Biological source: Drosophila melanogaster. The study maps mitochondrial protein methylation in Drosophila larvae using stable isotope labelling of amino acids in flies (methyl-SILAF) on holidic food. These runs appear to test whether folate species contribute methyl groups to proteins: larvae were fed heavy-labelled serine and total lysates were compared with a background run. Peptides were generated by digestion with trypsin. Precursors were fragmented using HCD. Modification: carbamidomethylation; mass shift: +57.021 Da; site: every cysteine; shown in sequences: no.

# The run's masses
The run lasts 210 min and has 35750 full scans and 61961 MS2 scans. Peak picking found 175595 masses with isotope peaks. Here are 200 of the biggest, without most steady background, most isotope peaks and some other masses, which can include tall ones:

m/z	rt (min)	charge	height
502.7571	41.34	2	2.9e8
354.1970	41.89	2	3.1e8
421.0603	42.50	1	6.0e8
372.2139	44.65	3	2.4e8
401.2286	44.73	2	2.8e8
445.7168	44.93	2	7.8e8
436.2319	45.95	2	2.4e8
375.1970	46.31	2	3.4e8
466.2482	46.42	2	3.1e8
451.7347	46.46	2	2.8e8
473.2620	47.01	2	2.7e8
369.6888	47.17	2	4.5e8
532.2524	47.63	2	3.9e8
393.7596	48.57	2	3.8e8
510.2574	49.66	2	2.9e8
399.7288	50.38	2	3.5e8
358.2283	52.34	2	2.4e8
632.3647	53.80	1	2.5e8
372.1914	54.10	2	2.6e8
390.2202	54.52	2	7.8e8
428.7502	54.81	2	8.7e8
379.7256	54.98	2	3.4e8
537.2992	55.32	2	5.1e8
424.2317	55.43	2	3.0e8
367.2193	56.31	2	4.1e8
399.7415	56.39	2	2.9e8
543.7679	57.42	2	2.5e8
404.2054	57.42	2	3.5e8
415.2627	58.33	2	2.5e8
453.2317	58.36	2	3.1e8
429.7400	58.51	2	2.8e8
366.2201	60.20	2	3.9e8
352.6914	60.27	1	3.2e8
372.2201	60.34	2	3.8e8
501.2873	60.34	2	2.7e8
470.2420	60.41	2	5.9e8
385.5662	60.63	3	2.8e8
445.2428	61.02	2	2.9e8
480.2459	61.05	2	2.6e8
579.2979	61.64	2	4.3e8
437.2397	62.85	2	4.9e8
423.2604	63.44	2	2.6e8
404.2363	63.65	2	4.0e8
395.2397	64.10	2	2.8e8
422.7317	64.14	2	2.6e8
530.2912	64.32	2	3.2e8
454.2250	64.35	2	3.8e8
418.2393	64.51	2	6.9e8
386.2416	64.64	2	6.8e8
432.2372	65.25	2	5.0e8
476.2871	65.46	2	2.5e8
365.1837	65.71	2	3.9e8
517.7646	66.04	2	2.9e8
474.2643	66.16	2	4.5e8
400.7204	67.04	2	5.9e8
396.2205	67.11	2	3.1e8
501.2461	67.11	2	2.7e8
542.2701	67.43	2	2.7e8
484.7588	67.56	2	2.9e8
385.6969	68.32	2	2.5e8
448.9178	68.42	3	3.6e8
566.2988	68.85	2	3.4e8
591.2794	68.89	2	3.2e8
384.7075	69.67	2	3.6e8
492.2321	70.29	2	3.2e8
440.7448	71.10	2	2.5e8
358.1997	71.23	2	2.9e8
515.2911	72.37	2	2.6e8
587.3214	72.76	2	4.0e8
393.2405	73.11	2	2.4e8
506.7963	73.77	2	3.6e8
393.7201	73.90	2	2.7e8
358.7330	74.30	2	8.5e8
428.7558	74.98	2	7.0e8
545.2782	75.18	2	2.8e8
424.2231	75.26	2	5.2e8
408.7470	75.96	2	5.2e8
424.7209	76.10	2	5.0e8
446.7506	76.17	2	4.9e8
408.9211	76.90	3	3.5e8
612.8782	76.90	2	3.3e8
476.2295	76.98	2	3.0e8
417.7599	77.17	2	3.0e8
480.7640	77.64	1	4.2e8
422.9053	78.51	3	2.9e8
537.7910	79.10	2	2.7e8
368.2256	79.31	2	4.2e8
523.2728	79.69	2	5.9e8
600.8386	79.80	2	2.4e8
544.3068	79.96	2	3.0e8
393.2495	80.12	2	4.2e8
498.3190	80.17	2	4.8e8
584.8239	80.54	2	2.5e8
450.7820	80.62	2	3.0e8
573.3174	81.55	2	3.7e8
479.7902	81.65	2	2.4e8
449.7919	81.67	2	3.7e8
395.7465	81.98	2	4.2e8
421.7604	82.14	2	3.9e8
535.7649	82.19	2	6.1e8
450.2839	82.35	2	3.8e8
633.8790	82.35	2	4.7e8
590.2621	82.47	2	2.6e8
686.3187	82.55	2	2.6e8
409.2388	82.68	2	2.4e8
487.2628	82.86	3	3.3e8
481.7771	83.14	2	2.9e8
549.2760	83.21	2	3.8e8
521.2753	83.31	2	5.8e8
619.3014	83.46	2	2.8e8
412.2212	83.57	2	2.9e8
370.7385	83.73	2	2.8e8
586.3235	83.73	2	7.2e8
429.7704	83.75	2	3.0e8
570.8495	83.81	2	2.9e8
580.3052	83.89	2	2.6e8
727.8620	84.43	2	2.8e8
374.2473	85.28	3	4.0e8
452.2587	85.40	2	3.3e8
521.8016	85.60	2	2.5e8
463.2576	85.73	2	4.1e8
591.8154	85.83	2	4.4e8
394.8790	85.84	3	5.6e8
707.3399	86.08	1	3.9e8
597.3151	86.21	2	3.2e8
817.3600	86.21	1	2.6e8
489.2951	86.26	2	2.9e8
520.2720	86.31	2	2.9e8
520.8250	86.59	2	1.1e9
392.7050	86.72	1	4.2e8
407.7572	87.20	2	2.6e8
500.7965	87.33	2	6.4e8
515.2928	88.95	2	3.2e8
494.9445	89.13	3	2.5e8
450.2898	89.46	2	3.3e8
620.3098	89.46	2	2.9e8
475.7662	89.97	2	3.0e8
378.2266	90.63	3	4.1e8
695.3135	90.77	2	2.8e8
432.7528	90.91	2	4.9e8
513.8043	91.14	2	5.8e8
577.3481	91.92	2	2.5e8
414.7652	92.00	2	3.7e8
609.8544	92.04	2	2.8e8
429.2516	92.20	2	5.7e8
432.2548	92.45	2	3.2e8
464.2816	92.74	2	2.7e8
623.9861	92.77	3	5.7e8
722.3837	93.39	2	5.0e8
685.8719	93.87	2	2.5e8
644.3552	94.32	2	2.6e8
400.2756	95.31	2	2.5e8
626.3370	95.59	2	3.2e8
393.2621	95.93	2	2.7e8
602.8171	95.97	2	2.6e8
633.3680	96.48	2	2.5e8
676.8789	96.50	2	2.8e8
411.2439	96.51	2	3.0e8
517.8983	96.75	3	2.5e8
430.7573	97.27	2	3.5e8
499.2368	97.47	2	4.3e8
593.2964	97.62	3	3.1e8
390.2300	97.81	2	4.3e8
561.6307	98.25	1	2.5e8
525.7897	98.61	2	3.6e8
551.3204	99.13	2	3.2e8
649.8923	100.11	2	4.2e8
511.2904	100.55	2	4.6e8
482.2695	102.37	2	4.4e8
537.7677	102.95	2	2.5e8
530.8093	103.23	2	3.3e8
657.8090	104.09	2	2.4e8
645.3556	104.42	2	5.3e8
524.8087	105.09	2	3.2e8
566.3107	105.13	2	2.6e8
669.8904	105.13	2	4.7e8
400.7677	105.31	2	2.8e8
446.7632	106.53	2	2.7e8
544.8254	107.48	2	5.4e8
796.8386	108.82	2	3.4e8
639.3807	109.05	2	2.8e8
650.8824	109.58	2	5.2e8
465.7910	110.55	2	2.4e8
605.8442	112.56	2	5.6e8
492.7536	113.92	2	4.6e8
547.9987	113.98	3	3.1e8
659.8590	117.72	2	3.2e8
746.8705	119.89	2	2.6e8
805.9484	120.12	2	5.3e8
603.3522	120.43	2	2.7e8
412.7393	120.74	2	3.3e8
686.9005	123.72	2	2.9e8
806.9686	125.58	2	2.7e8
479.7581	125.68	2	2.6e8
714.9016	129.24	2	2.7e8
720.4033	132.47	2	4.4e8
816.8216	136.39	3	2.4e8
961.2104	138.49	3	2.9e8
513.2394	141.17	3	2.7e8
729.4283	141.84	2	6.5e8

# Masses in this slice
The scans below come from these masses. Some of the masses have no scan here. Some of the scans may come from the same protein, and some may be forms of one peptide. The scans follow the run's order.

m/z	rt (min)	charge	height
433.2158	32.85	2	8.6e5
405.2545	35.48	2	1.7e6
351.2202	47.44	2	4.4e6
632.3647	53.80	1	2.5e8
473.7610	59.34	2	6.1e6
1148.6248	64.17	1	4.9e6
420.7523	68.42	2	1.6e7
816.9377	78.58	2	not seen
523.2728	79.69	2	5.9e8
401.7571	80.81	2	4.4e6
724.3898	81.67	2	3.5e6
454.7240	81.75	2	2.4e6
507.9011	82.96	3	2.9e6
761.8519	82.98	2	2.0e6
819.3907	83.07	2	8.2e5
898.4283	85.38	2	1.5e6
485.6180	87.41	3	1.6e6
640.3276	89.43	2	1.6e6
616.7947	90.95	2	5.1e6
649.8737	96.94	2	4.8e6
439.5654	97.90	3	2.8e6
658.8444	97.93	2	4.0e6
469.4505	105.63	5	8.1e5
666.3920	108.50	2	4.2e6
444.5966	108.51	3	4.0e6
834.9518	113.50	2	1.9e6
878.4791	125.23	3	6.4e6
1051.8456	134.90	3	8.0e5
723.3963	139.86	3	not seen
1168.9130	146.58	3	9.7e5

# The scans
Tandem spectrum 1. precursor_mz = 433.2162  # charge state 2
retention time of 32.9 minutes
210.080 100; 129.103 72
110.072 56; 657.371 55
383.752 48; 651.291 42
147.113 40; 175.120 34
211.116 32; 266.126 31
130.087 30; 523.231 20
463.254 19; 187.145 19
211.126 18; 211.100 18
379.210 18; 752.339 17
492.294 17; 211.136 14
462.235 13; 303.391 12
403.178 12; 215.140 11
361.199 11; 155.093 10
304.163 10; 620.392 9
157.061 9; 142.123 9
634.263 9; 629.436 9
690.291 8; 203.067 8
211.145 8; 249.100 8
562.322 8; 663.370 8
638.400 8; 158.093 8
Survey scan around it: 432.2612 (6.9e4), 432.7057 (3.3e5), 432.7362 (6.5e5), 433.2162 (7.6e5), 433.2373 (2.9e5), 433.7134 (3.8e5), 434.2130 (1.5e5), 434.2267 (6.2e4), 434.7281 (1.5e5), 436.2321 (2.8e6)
Peak annotations: {"y1 +K": 147.11, "y5": 463.25, "y6 +V": 562.32, "y7 +T": 663.37, "b2 +SD": 203.07, "y1-H2O": 129.10, "y1-NH3": 130.09}
Proposed sequence: SDTVASTGK - 90%
Source protein: Fatty acid synthase (FASN1, B7Z001)

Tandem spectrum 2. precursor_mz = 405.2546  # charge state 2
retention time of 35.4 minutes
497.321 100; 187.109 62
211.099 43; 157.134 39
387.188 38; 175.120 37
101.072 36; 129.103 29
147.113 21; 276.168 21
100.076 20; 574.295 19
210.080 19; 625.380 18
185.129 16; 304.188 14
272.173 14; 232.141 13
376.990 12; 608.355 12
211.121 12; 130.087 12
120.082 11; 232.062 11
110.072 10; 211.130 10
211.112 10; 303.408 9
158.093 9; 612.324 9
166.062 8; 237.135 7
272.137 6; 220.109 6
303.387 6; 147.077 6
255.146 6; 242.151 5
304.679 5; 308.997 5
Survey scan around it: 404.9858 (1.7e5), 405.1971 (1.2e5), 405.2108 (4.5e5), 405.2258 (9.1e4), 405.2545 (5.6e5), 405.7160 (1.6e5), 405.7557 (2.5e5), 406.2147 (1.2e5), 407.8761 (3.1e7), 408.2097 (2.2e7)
Peak annotations: {"y1 +R": 175.12, "y2 +P": 272.17, "y4 +PK": 497.32, "y5 +Q": 625.38, "b2 +AL": 185.13, "y1-NH3": 158.09, "y2-NH3": 255.15, "y5-NH3": 608.36, "y5-NH3^2+": 304.68, "a2": 157.13, "Q immonium": 101.07}
Proposed sequence: ALQPKPR - 75%
Source protein: Fatty acid synthase (FASN1, B7Z001), if the peptide is right

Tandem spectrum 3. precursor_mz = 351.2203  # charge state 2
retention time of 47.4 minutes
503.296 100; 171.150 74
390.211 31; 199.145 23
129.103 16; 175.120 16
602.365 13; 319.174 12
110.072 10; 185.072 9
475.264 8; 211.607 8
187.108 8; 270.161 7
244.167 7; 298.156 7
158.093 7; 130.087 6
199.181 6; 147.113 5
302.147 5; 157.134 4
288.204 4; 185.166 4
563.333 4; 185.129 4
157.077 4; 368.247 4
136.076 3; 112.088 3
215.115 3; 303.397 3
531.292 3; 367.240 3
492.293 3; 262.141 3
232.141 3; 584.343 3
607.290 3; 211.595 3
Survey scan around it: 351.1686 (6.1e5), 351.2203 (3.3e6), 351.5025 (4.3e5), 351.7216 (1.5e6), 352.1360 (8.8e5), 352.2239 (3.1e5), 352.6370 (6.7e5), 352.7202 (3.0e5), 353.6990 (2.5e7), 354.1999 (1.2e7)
Peak annotations: {"y1 +R": 175.12, "y2 +G": 232.14, "y3 +S": 319.17, "y4 +A": 390.21, "y5 +L": 503.30, "y6 +V": 602.37, "b2 +VV": 199.15, "y1-NH3": 158.09, "y2-NH3": 215.12, "y3-NH3": 302.15, "a2": 171.15, "int(LA-CO)": 157.13, "int(LA)": 185.13, "R-NH3 immonium": 112.09}
Proposed sequence: VVLASGR - 95%
Source protein: Fatty acid synthase (FASN1, B7Z001)

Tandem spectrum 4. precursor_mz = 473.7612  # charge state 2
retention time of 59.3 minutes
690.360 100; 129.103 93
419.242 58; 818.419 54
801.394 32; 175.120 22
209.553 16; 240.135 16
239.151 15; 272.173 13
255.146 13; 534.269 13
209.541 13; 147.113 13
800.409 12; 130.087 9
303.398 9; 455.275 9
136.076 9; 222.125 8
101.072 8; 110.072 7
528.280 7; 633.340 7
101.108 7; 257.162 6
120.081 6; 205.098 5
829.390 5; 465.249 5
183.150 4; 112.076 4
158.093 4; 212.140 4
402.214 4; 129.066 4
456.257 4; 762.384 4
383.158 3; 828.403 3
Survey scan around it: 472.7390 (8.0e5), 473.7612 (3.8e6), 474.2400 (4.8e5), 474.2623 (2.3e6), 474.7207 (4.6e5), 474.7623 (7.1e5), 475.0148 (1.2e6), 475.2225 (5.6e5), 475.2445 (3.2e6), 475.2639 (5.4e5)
Peak annotations: {"y1 +R": 175.12, "y2 +P": 272.17, "y3 +F": 419.24, "y4 +D": 534.27, "y5 +V": 633.34, "y6 +G": 690.36, "y7 +Q": 818.42, "b2 +KQ": 257.16, "b5 +GVD": 528.28, "y1-NH3": 158.09, "y2-NH3": 255.15, "y3-NH3": 402.21, "y7-H2O": 800.41, "y7-NH3": 801.39, "b2-H2O": 239.15, "b2-NH3": 240.14, "a1": 101.11, "precursor-NH3^2+": 465.25, "Q immonium": 101.07, "F immonium": 120.08}
Proposed sequence: KQGVDFPR - 99%
Source protein: Probable malonyl-CoA-acyl carrier protein transacylase, mitochondrial (beg, Q8T3L6)

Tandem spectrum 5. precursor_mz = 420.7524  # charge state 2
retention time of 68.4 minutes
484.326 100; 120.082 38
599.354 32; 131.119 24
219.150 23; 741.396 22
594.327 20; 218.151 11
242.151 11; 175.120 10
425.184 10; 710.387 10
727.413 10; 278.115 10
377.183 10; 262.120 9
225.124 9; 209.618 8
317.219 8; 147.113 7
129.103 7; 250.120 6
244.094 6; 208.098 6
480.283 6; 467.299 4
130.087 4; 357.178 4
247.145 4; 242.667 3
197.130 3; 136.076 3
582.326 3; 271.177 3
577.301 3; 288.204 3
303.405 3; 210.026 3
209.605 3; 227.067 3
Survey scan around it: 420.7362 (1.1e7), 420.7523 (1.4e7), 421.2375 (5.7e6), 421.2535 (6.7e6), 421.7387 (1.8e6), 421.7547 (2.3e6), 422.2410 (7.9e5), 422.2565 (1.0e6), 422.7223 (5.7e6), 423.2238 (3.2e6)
Peak annotations: {"y1 +R": 175.12, "y2 +I": 288.20, "y4 +PV": 484.33, "y4^2+": 242.67, "y5 +D": 599.35, "y6 +Q": 727.41, "b2 +LQ": 242.15, "b3 +D": 357.18, "y2-NH3": 271.18, "y4-NH3": 467.30, "y5-NH3": 582.33, "y6-NH3": 710.39, "b2-NH3": 225.12, "int(PV)": 197.13, "int(QD)": 244.09}
Proposed sequence: LQDPVIR - 99%
Source protein: Probable malonyl-CoA-acyl carrier protein transacylase, mitochondrial (beg, Q8T3L6)
Likely interfering peptide: VFNYVAK [z=2] - y1 147.11, y2 218.15, b2 247.15, y3 317.22, y4 480.28, y5 594.33, y6 741.40

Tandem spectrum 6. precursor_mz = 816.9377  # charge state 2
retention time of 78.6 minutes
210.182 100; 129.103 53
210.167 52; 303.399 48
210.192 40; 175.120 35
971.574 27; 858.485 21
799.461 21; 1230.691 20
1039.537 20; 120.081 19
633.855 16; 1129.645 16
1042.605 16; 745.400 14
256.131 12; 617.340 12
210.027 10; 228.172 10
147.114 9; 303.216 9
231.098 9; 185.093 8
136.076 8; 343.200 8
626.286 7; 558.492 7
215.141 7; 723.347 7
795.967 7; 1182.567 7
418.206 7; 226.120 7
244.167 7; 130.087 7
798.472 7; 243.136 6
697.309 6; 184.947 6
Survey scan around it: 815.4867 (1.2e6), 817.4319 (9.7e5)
Peak annotations: {"y1 +R": 175.12, "y2 +K": 303.22, "y5 +NAE": 617.34, "y6 +Q": 745.40, "y7 +L": 858.49, "y8 +L": 971.57, "y9 +A": 1042.61, "y10 +S": 1129.65, "y11 +T": 1230.69, "b3-H2O": 256.13}
Proposed sequence: ATTETSALLQNAEKR - 99%
Source protein: Probable malonyl-CoA-acyl carrier protein transacylase, mitochondrial (beg, Q8T3L6)

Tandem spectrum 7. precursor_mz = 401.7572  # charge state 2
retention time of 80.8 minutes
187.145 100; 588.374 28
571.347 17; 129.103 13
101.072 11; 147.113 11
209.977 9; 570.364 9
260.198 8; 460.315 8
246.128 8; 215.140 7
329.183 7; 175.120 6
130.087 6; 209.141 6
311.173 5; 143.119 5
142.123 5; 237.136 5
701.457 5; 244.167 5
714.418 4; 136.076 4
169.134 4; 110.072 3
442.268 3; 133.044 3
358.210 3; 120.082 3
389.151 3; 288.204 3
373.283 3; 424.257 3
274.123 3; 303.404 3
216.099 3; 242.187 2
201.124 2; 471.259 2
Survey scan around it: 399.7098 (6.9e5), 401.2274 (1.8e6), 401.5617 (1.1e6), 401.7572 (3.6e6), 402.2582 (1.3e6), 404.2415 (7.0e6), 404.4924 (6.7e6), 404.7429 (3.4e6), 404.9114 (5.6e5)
Peak annotations: {"y1 +K": 147.11, "y2 +L": 260.20, "y3 +I": 373.28, "y4 +S": 460.32, "y5 +Q": 588.37, "y6 +I": 701.46, "b2 +TI": 215.14, "y1-H2O": 129.10, "y1-NH3": 130.09, "y2-H2O": 242.19, "y5-H2O": 570.36, "y5-NH3": 571.35, "a2": 187.15, "int(SI)": 201.12, "int(QS)": 216.10, "int(IQS-H2O)": 311.17, "int(IQS)": 329.18, "int(IQSI)": 442.27, "Q immonium": 101.07}
Proposed sequence: TIQSILK - 99%
Source protein: Fatty acid synthase (FASN1, B7Z001)

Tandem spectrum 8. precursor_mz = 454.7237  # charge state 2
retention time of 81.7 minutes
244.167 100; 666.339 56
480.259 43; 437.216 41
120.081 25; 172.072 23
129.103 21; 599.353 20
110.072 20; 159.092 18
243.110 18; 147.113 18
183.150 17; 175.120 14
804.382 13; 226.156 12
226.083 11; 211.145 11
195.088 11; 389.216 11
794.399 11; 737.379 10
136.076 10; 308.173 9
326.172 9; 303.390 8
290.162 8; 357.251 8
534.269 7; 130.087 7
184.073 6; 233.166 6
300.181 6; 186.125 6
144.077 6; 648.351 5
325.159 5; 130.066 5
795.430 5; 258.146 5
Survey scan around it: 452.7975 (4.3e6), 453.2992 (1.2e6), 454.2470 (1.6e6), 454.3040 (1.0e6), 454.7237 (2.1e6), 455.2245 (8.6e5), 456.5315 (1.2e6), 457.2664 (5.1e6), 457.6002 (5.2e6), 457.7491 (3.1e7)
Peak annotations: {"y1 +R": 175.12, "y4 +GTF": 480.26, "y5 +W": 666.34, "y6 +A": 737.38, "y7 +G": 794.40, "b2 +NG": 172.07, "b3 +A": 243.11, "y5-NH3^2+": 325.16, "b3-NH3": 226.08, "a2": 144.08, "F immonium": 120.08, "W immonium": 159.09}
Proposed sequence: NGAWGTFR - 99%
Source protein: Fatty acid synthase (FASN1, B7Z001)

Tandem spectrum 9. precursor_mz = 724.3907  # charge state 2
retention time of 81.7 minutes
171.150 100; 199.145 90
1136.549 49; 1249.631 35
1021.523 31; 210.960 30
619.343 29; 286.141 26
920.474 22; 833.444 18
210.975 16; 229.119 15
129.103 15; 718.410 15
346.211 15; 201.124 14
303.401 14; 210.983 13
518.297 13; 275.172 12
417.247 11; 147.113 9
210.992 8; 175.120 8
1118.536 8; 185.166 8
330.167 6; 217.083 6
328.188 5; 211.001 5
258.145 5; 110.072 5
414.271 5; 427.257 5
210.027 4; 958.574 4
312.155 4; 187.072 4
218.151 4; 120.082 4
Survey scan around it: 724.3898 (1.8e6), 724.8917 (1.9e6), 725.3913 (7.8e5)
Peak annotations: {"y1 +K": 147.11, "y2 +A": 218.15, "y3 +G": 275.17, "y4 +A": 346.21, "y5 +A": 417.25, "y6 +T": 518.30, "y7 +T": 619.34, "y8 +V": 718.41, "y9 +D": 833.44, "y10 +S": 920.47, "y11 +T": 1021.52, "y12 +D": 1136.55, "y13 +I": 1249.63, "b2 +VV": 199.15, "b4 +ID": 427.26, "y1-H2O": 129.10, "y2-NH3": 201.12, "y3-NH3": 258.15, "y12-H2O": 1118.54, "a2": 171.15, "int(DT)": 217.08, "int(ID)": 229.12, "int(IDT-H2O)": 312.16, "int(VID)": 328.19, "int(IDT)": 330.17}
Proposed sequence: VVIDTSDVTTAAGAK - 99%
Source protein: Fatty acid synthase (FASN1, B7Z001)

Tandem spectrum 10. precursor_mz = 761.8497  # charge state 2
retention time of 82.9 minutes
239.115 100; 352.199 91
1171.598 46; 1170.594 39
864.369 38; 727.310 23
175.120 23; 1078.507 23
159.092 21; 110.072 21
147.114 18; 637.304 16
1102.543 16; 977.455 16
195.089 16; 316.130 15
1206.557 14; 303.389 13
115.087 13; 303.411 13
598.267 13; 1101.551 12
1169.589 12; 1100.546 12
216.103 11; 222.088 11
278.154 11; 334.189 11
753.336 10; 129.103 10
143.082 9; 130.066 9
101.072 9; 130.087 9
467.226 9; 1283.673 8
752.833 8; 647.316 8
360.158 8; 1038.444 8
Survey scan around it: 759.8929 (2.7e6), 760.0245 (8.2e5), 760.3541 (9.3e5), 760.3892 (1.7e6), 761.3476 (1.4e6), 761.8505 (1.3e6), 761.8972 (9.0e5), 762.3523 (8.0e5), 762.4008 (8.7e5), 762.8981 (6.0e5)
Peak annotations: {"y1 +R": 175.12, "y3 +YE": 467.23, "y4 +M": 598.27, "y5 +E": 727.31, "y6 +H": 864.37, "y7 +L": 977.46, "y8 +T": 1078.51, "y9 +Q": 1206.56, "b2 +WE": 316.13, "b8-NH3": 1038.44, "precursor-NH3^2+": 752.83, "int(TLH-H2O)": 334.19, "int(TLH)": 352.20, "Q immonium": 101.07, "H immonium": 110.07, "W immonium": 159.09, "precursor-NH3^2+ M+1": 753.34}
Proposed sequence: WEQTLHEMYER picked at isotope +1 - 99%
Source protein: Probable malonyl-CoA-acyl carrier protein transacylase, mitochondrial (beg, Q8T3L6)

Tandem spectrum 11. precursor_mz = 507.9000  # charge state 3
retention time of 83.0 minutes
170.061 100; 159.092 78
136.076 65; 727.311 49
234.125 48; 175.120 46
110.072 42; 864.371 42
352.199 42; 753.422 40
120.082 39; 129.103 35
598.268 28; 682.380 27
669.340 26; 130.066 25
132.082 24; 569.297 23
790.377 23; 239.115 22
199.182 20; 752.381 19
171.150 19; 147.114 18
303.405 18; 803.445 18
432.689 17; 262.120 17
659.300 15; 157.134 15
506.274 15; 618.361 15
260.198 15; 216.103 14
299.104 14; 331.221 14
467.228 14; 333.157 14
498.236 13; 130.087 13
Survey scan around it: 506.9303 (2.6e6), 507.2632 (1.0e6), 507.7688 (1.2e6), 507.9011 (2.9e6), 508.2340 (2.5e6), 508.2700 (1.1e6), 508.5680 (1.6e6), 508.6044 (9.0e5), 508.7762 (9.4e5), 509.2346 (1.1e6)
Peak annotations: {"y1 +R": 175.12, "y3 +YE": 467.23, "y4 +M": 598.27, "y5 +E": 727.31, "y6 +H": 864.37, "y6^2+": 432.69, "y10-H2O^2+": 659.30, "int(TLH)": 352.20, "H immonium": 110.07, "Y immonium": 136.08, "W immonium": 159.09}
Proposed sequence: WEQTLHEMYER - 99%
Source protein: Probable malonyl-CoA-acyl carrier protein transacylase, mitochondrial (beg, Q8T3L6)

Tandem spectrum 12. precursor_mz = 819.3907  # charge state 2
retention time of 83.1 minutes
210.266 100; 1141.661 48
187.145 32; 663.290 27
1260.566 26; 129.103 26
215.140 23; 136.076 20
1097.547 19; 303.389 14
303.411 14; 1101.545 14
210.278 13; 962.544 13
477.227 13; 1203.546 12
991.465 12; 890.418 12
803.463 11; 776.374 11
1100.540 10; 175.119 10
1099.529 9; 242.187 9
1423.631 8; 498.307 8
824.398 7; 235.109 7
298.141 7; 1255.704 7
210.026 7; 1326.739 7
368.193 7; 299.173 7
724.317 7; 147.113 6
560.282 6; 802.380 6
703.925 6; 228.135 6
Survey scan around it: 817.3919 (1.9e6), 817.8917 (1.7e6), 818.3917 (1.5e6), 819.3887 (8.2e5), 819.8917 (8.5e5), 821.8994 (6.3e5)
Peak annotations: {"y1 +R": 175.12, "y4 +ACA": 477.23, "y6 +GE": 663.29, "y7 +L": 776.37, "y8 +N": 890.42, "y9 +T": 991.47, "y11 +PD": 1203.55, "y12 +G": 1260.57, "y13 +Y": 1423.63, "b2 +TL": 215.14, "a2": 187.15, "Y immonium": 136.08}
Proposed sequence: TLYGPDTNLGEACAR - 99%
Source protein: Probable malonyl-CoA-acyl carrier protein transacylase, mitochondrial (beg, Q8T3L6)

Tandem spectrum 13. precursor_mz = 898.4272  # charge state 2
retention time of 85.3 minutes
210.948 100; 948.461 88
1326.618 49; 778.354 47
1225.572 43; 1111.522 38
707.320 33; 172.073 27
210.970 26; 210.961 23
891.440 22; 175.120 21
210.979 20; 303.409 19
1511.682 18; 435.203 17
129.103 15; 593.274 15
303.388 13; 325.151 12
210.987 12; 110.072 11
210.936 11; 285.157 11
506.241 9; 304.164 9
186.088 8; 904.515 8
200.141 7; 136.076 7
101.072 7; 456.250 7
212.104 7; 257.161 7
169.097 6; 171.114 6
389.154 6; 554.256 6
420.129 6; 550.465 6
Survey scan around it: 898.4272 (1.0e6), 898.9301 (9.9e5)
Peak annotations: {"y1 +R": 175.12, "y2 +E": 304.16, "y3 +M": 435.20, "y4 +A": 506.24, "y5 +S": 593.27, "y6 +N": 707.32, "y7 +A": 778.35, "y8 +L": 891.44, "y9 +G": 948.46, "y10 +Y": 1111.52, "y11 +N": 1225.57, "y12 +T": 1326.62, "b2 +GN": 172.07, "b3 +I": 285.16, "b4-NH3": 325.15, "b6-NH3": 554.26, "a3": 257.16, "int(IG)": 171.11, "int(GQ)": 186.09, "Q immonium": 101.07, "Y immonium": 136.08}
Proposed sequence: GNIGQTNYGLANSAMER - 99%
Source protein: Fatty acid synthase (FASN1, B7Z001)

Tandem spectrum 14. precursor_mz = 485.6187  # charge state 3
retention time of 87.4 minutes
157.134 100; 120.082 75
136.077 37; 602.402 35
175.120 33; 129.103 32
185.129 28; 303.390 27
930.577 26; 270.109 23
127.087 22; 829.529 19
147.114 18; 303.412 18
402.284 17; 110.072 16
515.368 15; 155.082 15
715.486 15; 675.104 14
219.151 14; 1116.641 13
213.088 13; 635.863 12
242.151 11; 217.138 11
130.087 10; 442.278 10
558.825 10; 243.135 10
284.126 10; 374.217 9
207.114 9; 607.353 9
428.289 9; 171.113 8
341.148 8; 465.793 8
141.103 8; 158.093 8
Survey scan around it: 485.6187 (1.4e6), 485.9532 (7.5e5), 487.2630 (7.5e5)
Peak annotations: {"y1 +R": 175.12, "y3 +VK": 402.28, "y4 +L": 515.37, "y5 +S": 602.40, "y6 +L": 715.49, "y7 +N": 829.53, "y8 +T": 930.58, "y8^2+": 465.79, "y10 +DA": 1116.64, "y10^2+": 558.83, "y11^2+ +P": 607.35, "y12^2+ +G": 635.86, "b2 +AL": 185.13, "b3 +G": 242.15, "y1-NH3": 158.09, "a2": 157.13, "int(GP-CO)": 127.09, "int(GP)": 155.08, "int(LG)": 171.11, "int(PD)": 213.09, "int(GPD)": 270.11, "int(PDA)": 284.13, "int(GPDA)": 341.15, "int(SLVK)": 428.29}
Proposed sequence: ALGPDATNLSLVKR - 99%
Source protein: Fatty acid synthase (FASN1, B7Z001)

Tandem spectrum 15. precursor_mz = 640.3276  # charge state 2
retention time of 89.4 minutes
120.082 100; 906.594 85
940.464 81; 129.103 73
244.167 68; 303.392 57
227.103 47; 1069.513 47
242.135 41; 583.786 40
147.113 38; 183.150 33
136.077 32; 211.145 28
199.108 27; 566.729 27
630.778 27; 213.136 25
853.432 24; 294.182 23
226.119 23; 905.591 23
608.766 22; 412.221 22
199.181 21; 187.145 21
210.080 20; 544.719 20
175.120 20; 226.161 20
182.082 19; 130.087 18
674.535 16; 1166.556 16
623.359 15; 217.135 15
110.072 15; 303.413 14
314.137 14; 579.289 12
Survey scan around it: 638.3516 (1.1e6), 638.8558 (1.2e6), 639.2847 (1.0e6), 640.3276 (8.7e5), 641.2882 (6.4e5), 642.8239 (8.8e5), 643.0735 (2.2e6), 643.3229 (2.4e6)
Peak annotations: {"y1 +K": 147.11, "y2 +F": 294.18, "y7": 853.43, "y8 +S": 940.46, "y9 +E": 1069.51, "y10 +P": 1166.56, "y10^2+": 583.79, "b2 +LP": 211.15, "y1-H2O": 129.10, "y1-NH3": 130.09, "a2": 183.15, "int(PES)": 314.14, "F immonium": 120.08}
Proposed sequence: LPESSTIEEFK - 99%
Source protein: Fatty acid synthase (FASN1, B7Z001)

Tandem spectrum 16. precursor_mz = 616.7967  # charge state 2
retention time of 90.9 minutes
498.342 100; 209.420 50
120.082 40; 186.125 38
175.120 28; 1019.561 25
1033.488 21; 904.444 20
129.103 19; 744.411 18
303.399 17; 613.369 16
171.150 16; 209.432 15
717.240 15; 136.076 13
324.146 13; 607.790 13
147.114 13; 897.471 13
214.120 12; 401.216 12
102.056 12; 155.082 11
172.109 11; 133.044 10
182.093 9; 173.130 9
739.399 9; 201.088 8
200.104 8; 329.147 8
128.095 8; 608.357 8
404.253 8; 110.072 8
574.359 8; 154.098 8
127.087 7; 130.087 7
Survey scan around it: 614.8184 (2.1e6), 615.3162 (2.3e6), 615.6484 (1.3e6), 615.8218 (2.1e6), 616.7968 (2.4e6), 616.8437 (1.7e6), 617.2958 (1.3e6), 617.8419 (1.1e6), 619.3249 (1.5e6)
Peak annotations: {"y1 +R": 175.12, "y4 +PLL": 498.34, "y5 +D": 613.37, "y6 +M": 744.41, "y7 +C": 904.44, "y8 +E": 1033.49, "b2 +QA": 200.10, "b3 +E": 329.15, "b2-H2O": 182.09, "b6-H2O": 717.24, "a2": 172.11, "precursor-H2O^2+": 607.79, "E immonium": 102.06, "C(cam) immonium": 133.04}
Proposed sequence: QAECMDPLLR - 99%
Source protein: Fatty acid synthase (FASN1, B7Z001)

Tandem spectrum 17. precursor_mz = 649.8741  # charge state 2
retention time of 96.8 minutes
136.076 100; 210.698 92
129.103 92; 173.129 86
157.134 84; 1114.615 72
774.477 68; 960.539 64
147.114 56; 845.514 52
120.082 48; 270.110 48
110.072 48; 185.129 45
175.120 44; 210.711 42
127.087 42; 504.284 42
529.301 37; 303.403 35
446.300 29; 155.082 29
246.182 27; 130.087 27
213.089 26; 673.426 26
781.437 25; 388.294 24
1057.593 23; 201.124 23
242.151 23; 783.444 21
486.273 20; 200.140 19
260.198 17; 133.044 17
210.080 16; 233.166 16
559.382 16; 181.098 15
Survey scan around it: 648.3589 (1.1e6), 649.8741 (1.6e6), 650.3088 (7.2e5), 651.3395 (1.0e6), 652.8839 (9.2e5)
Against scan 14, the neutral mass is about 156.10 Da lighter. The peaks in common include scan 14's b2 and b3. Shifted by that mass: scan 14's y3 to 246.18 (y2 here), y5 to 446.30 (y4 here), y6 to 559.38 (y5 here), y7 to 673.43 (y6 here), y8 to 774.48 (y7 here).
Peak annotations: {"y1 +K": 147.11, "y2 +V": 246.18, "y4 +SL": 446.30, "y5 +L": 559.38, "y6 +N": 673.43, "y7 +T": 774.48, "y8 +A": 845.51, "y9 +D": 960.54, "y10 +P": 1057.59, "y10^2+": 529.30, "y11 +G": 1114.62, "b2 +AL": 185.13, "b3 +G": 242.15, "y1-H2O": 129.10, "y1-NH3": 130.09, "a2": 157.13, "int(GPD)": 270.11}
Proposed sequence: ALGPDATNLSLVK - 99%
Source protein: Fatty acid synthase (FASN1, B7Z001)

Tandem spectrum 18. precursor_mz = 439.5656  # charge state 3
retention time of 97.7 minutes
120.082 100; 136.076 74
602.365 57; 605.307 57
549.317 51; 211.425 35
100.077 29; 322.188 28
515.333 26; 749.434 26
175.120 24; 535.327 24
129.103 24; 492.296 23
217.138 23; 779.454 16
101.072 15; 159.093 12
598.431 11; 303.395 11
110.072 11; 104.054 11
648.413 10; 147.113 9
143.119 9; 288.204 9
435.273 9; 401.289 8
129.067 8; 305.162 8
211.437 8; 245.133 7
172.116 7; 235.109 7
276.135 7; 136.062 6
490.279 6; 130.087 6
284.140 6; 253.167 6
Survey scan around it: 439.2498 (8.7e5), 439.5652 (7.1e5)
Peak annotations: {"y1 +R": 175.12, "y2 +F": 322.19, "y3 +I": 435.27, "y4 +G": 492.30, "y5 +G": 549.32, "b4": 490.28, "b5 +D": 605.31, "y2-NH3": 305.16, "b2-NH3": 253.17, "F immonium": 120.08, "Y immonium": 136.08}
Proposed sequence: LRGYDYGGIFR - 99%
Source protein: Fatty acid synthase (FASN1, B7Z001)

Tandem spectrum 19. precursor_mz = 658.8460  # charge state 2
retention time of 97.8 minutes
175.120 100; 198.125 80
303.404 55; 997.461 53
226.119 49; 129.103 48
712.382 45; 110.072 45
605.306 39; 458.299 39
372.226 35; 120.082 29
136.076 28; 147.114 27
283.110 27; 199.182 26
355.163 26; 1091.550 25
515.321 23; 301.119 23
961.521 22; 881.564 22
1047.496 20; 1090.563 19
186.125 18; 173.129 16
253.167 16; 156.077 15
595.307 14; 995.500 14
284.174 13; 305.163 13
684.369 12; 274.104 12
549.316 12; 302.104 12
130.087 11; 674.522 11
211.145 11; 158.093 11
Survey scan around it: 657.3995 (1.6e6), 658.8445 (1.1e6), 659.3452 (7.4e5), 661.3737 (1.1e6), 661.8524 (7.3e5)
Same neutral mass as scan 18, at another charge and at about the same time. The peaks in common include that scan's b5, y1 and y5.
Peak annotations: {"y1 +R": 175.12, "y5": 549.32, "y6 +Y": 712.38, "y9 +GYD": 1047.50, "b5": 605.31, "b9": 995.50, "y1-NH3": 158.09, "y2-NH3": 305.16, "b2-NH3": 253.17, "F immonium": 120.08, "Y immonium": 136.08}
Proposed sequence: LRGYDYGGIFR - 99%
Source protein: Fatty acid synthase (FASN1, B7Z001)

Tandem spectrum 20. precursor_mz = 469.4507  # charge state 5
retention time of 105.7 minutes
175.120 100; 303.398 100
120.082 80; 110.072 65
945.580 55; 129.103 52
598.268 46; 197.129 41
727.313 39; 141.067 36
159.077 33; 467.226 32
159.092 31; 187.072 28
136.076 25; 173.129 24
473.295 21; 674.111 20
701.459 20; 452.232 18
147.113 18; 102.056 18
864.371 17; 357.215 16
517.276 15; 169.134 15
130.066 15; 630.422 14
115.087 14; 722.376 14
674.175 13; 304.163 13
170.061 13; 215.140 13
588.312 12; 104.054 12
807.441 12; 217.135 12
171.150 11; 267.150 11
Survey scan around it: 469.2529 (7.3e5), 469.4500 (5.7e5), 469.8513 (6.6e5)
Peak annotations: {"y1 +R": 175.12, "y2 +E": 304.16, "y3 +Y": 467.23, "y4 +M": 598.27, "y5 +E": 727.31, "y6 +H": 864.37, "E immonium": 102.06, "M immonium": 104.05, "H immonium": 110.07, "Y immonium": 136.08, "W immonium": 159.09}
Proposed sequence: QIVRPVKWEQTLHEMYER picked at isotope +1 - 90%
Source protein: Probable malonyl-CoA-acyl carrier protein transacylase, mitochondrial (beg, Q8T3L6)

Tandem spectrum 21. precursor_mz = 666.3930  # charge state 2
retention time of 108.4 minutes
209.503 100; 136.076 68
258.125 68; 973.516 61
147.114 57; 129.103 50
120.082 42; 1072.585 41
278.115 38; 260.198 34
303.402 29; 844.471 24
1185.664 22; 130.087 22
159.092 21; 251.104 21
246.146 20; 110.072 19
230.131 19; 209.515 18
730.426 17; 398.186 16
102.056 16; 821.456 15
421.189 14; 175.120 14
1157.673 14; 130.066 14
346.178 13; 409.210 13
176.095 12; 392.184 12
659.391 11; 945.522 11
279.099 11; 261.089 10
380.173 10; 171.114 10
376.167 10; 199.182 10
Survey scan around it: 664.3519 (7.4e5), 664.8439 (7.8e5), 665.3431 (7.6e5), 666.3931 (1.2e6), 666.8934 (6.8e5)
Peak annotations: {"y1 +K": 147.11, "y2 +L": 260.20, "b5": 659.39, "b6 +A": 730.43, "b7 +N": 844.47, "b8 +E": 973.52, "b9 +V": 1072.59, "b10 +L": 1185.66, "y1-H2O": 129.10, "y1-NH3": 130.09, "a8": 945.52, "a10": 1157.67, "E immonium": 102.06, "F immonium": 120.08}
Proposed sequence: RIFELANEVLK - 99%
Source protein: Probable malonyl-CoA-acyl carrier protein transacylase, mitochondrial (beg, Q8T3L6)

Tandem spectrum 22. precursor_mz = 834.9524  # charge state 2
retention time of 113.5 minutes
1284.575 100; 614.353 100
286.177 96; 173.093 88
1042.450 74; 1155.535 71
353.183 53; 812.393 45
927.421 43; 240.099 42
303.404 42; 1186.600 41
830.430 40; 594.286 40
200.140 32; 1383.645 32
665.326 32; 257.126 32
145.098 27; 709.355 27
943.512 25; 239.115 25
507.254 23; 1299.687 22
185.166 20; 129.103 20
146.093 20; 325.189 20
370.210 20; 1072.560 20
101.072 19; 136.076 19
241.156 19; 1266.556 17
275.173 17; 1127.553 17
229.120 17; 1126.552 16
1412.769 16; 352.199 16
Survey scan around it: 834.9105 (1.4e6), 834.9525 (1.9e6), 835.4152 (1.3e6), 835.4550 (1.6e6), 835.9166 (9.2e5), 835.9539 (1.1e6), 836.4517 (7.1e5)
Peak annotations: {"y2 +QK": 275.17, "y5 +PLE": 614.35, "y7 +SE": 830.43, "y8 +L": 943.51, "y9 +E": 1072.56, "y10 +N": 1186.60, "y11 +L": 1299.69, "y12 +L": 1412.77, "b2 +QQ": 257.13, "b3 +L": 370.21, "y1-H2O": 129.10, "b2-H2O": 239.12, "b2-NH3": 240.10, "b3-H2O": 352.20, "b3-NH3": 353.18, "b6-NH3": 709.36, "a1": 101.07}
Proposed sequence: QQLLNELSEPLEQK - 90%
Source protein: Probable malonyl-CoA-acyl carrier protein transacylase, mitochondrial (beg, Q8T3L6)

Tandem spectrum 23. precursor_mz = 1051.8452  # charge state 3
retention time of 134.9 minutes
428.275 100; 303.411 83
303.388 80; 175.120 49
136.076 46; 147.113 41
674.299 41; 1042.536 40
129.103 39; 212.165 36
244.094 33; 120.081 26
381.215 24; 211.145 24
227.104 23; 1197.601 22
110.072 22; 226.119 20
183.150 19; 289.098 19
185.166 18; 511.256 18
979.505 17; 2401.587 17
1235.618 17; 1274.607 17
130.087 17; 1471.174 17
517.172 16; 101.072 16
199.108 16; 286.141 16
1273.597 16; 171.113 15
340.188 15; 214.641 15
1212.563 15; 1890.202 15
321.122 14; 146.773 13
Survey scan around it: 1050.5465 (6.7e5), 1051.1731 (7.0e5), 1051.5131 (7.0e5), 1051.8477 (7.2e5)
Peak annotations: {"y1 +R": 175.12, "y3 +PR": 428.28, "y3^2+": 214.64, "y11": 1273.60, "y20^2+": 1212.56, "y25^2+": 1471.17, "b2 +LP": 211.15, "b3 +E": 340.19, "a2": 183.15, "Q immonium": 101.07, "F immonium": 120.08, "y11 M+1": 1274.61}
Proposed sequence: LPESSTIEEFKQNLFDGVDMVNDDPRR picked at isotope +2 - 60%
Source protein: Fatty acid synthase (FASN1, B7Z001), if the peptide is right

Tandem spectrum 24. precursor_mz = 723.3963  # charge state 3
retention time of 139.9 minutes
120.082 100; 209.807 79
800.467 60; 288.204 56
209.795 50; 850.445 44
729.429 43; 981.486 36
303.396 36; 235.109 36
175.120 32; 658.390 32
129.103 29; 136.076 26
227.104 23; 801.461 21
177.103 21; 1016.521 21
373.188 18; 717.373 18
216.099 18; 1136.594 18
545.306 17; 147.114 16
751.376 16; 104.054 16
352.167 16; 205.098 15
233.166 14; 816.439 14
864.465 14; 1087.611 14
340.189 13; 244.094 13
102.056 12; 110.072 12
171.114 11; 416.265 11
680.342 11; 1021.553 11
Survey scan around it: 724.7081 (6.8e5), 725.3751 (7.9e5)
Peak annotations: {"y1 +R": 175.12, "y2 +L": 288.20, "y3 +Q": 416.27, "y4 +E": 545.31, "y5 +L": 658.39, "y6 +A": 729.43, "y7 +A": 800.47, "y10 +SSL": 1087.61, "b6": 680.34, "b7 +A": 751.38, "b8 +V": 850.45, "b9 +M": 981.49, "E immonium": 102.06, "M immonium": 104.05, "H immonium": 110.07}
Proposed sequence: TEHAQLAVMVSSLAALEQLR picked at isotope +1 - 99%
Source protein: Probable malonyl-CoA-acyl carrier protein transacylase, mitochondrial (beg, Q8T3L6)

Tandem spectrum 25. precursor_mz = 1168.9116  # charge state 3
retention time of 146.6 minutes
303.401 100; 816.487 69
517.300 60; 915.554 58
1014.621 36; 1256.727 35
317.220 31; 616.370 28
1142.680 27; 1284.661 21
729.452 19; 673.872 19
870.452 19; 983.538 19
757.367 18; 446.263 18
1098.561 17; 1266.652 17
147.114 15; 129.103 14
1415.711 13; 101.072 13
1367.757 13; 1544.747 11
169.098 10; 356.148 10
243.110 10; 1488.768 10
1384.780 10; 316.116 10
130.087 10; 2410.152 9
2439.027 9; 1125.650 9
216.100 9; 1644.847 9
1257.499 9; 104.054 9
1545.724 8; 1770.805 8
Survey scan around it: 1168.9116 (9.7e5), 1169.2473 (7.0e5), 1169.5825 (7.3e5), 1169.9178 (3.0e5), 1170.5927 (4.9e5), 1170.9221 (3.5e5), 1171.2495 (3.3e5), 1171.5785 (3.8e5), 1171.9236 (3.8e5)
Peak annotations: {"y1 +K": 147.11, "y3 +GI": 317.22, "y4 +E": 446.26, "y5 +A": 517.30, "y6 +V": 616.37, "y7 +L": 729.45, "y8 +S": 816.49, "y9 +V": 915.55, "y10 +V": 1014.62, "y11 +Q": 1142.68, "y12 +N": 1256.73, "y13 +Q": 1384.78, "b2 +NT": 216.10, "b7": 757.37, "b8 +L": 870.45, "b9 +L": 983.54, "b10 +D": 1098.56, "b12 +SV": 1284.66, "b13 +M": 1415.71, "b14 +E": 1544.75, "y1-H2O": 129.10, "y1-NH3": 130.09, "y11-NH3": 1125.65, "y13-NH3": 1367.76, "b12-H2O": 1266.65, "int(QN)": 243.11, "int(EGE)": 316.12, "Q immonium": 101.07, "M immonium": 104.05}
Proposed sequence: NTSFHGILLDSVMEGEEEMQNQVVSLVAEGIK picked at isotope +1 - 99%
Source protein: Fatty acid synthase (FASN1, B7Z001)

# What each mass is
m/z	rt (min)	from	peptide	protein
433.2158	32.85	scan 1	SDTVASTGK	FASN1
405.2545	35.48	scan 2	ALQPKPR (uncertain)	FASN1, if the peptide is right
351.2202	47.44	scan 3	VVLASGR	FASN1
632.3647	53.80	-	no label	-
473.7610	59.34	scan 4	KQGVDFPR	beg
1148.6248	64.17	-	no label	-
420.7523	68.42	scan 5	LQDPVIR	beg
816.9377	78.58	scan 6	ATTETSALLQNAEKR	beg
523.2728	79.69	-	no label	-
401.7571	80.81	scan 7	TIQSILK	FASN1
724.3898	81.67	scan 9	VVIDTSDVTTAAGAK	FASN1
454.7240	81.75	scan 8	NGAWGTFR	FASN1
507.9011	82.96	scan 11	WEQTLHEMYER	beg
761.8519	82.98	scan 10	WEQTLHEMYER picked at isotope +1	beg
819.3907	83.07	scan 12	TLYGPDTNLGEACAR	beg
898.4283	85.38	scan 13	GNIGQTNYGLANSAMER	FASN1
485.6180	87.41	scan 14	ALGPDATNLSLVKR	FASN1
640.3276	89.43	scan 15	LPESSTIEEFK	FASN1
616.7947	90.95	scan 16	QAECMDPLLR	FASN1
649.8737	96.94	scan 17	ALGPDATNLSLVK	FASN1
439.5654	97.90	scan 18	LRGYDYGGIFR	FASN1
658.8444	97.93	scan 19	LRGYDYGGIFR	FASN1
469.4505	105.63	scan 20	QIVRPVKWEQTLHEMYER picked at isotope +1	beg
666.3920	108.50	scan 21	RIFELANEVLK	beg
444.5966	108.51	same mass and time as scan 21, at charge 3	RIFELANEVLK	beg
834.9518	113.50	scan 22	QQLLNELSEPLEQK	beg
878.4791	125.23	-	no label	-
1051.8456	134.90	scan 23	LPESSTIEEFKQNLFDGVDMVNDDPRR picked at isotope +2 (uncertain)	FASN1, if the peptide is right
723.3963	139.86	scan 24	TEHAQLAVMVSSLAALEQLR picked at isotope +1	beg
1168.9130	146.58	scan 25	NTSFHGILLDSVMEGEEEMQNQVVSLVAEGIK picked at isotope +1	FASN1

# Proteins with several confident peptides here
- Scans 1, 3, 7, 8, 9, 13, 14, 15, 16, 17, 18, 19 and 25: 12 peptides of Fatty acid synthase (FASN1, B7Z001). These scans cover residues 151-161, 211-220, 562-568, 914-927, 1129-1139, 1144-1152, 1536-1543, 1817-1848, 1968-1982, 2056-2072 and 2530-2536 of its 2540 residues. Scans 2 and 23 may belong here too.
- Scans 4, 5, 6, 10, 11, 12, 20, 21, 22 and 24: 9 peptides of Probable malonyl-CoA-acyl carrier protein transacylase, mitochondrial (beg, Q8T3L6). These scans cover residues 29-57, 94-104, 122-141, 201-215, 295-301 and 324-349 of its 379 residues.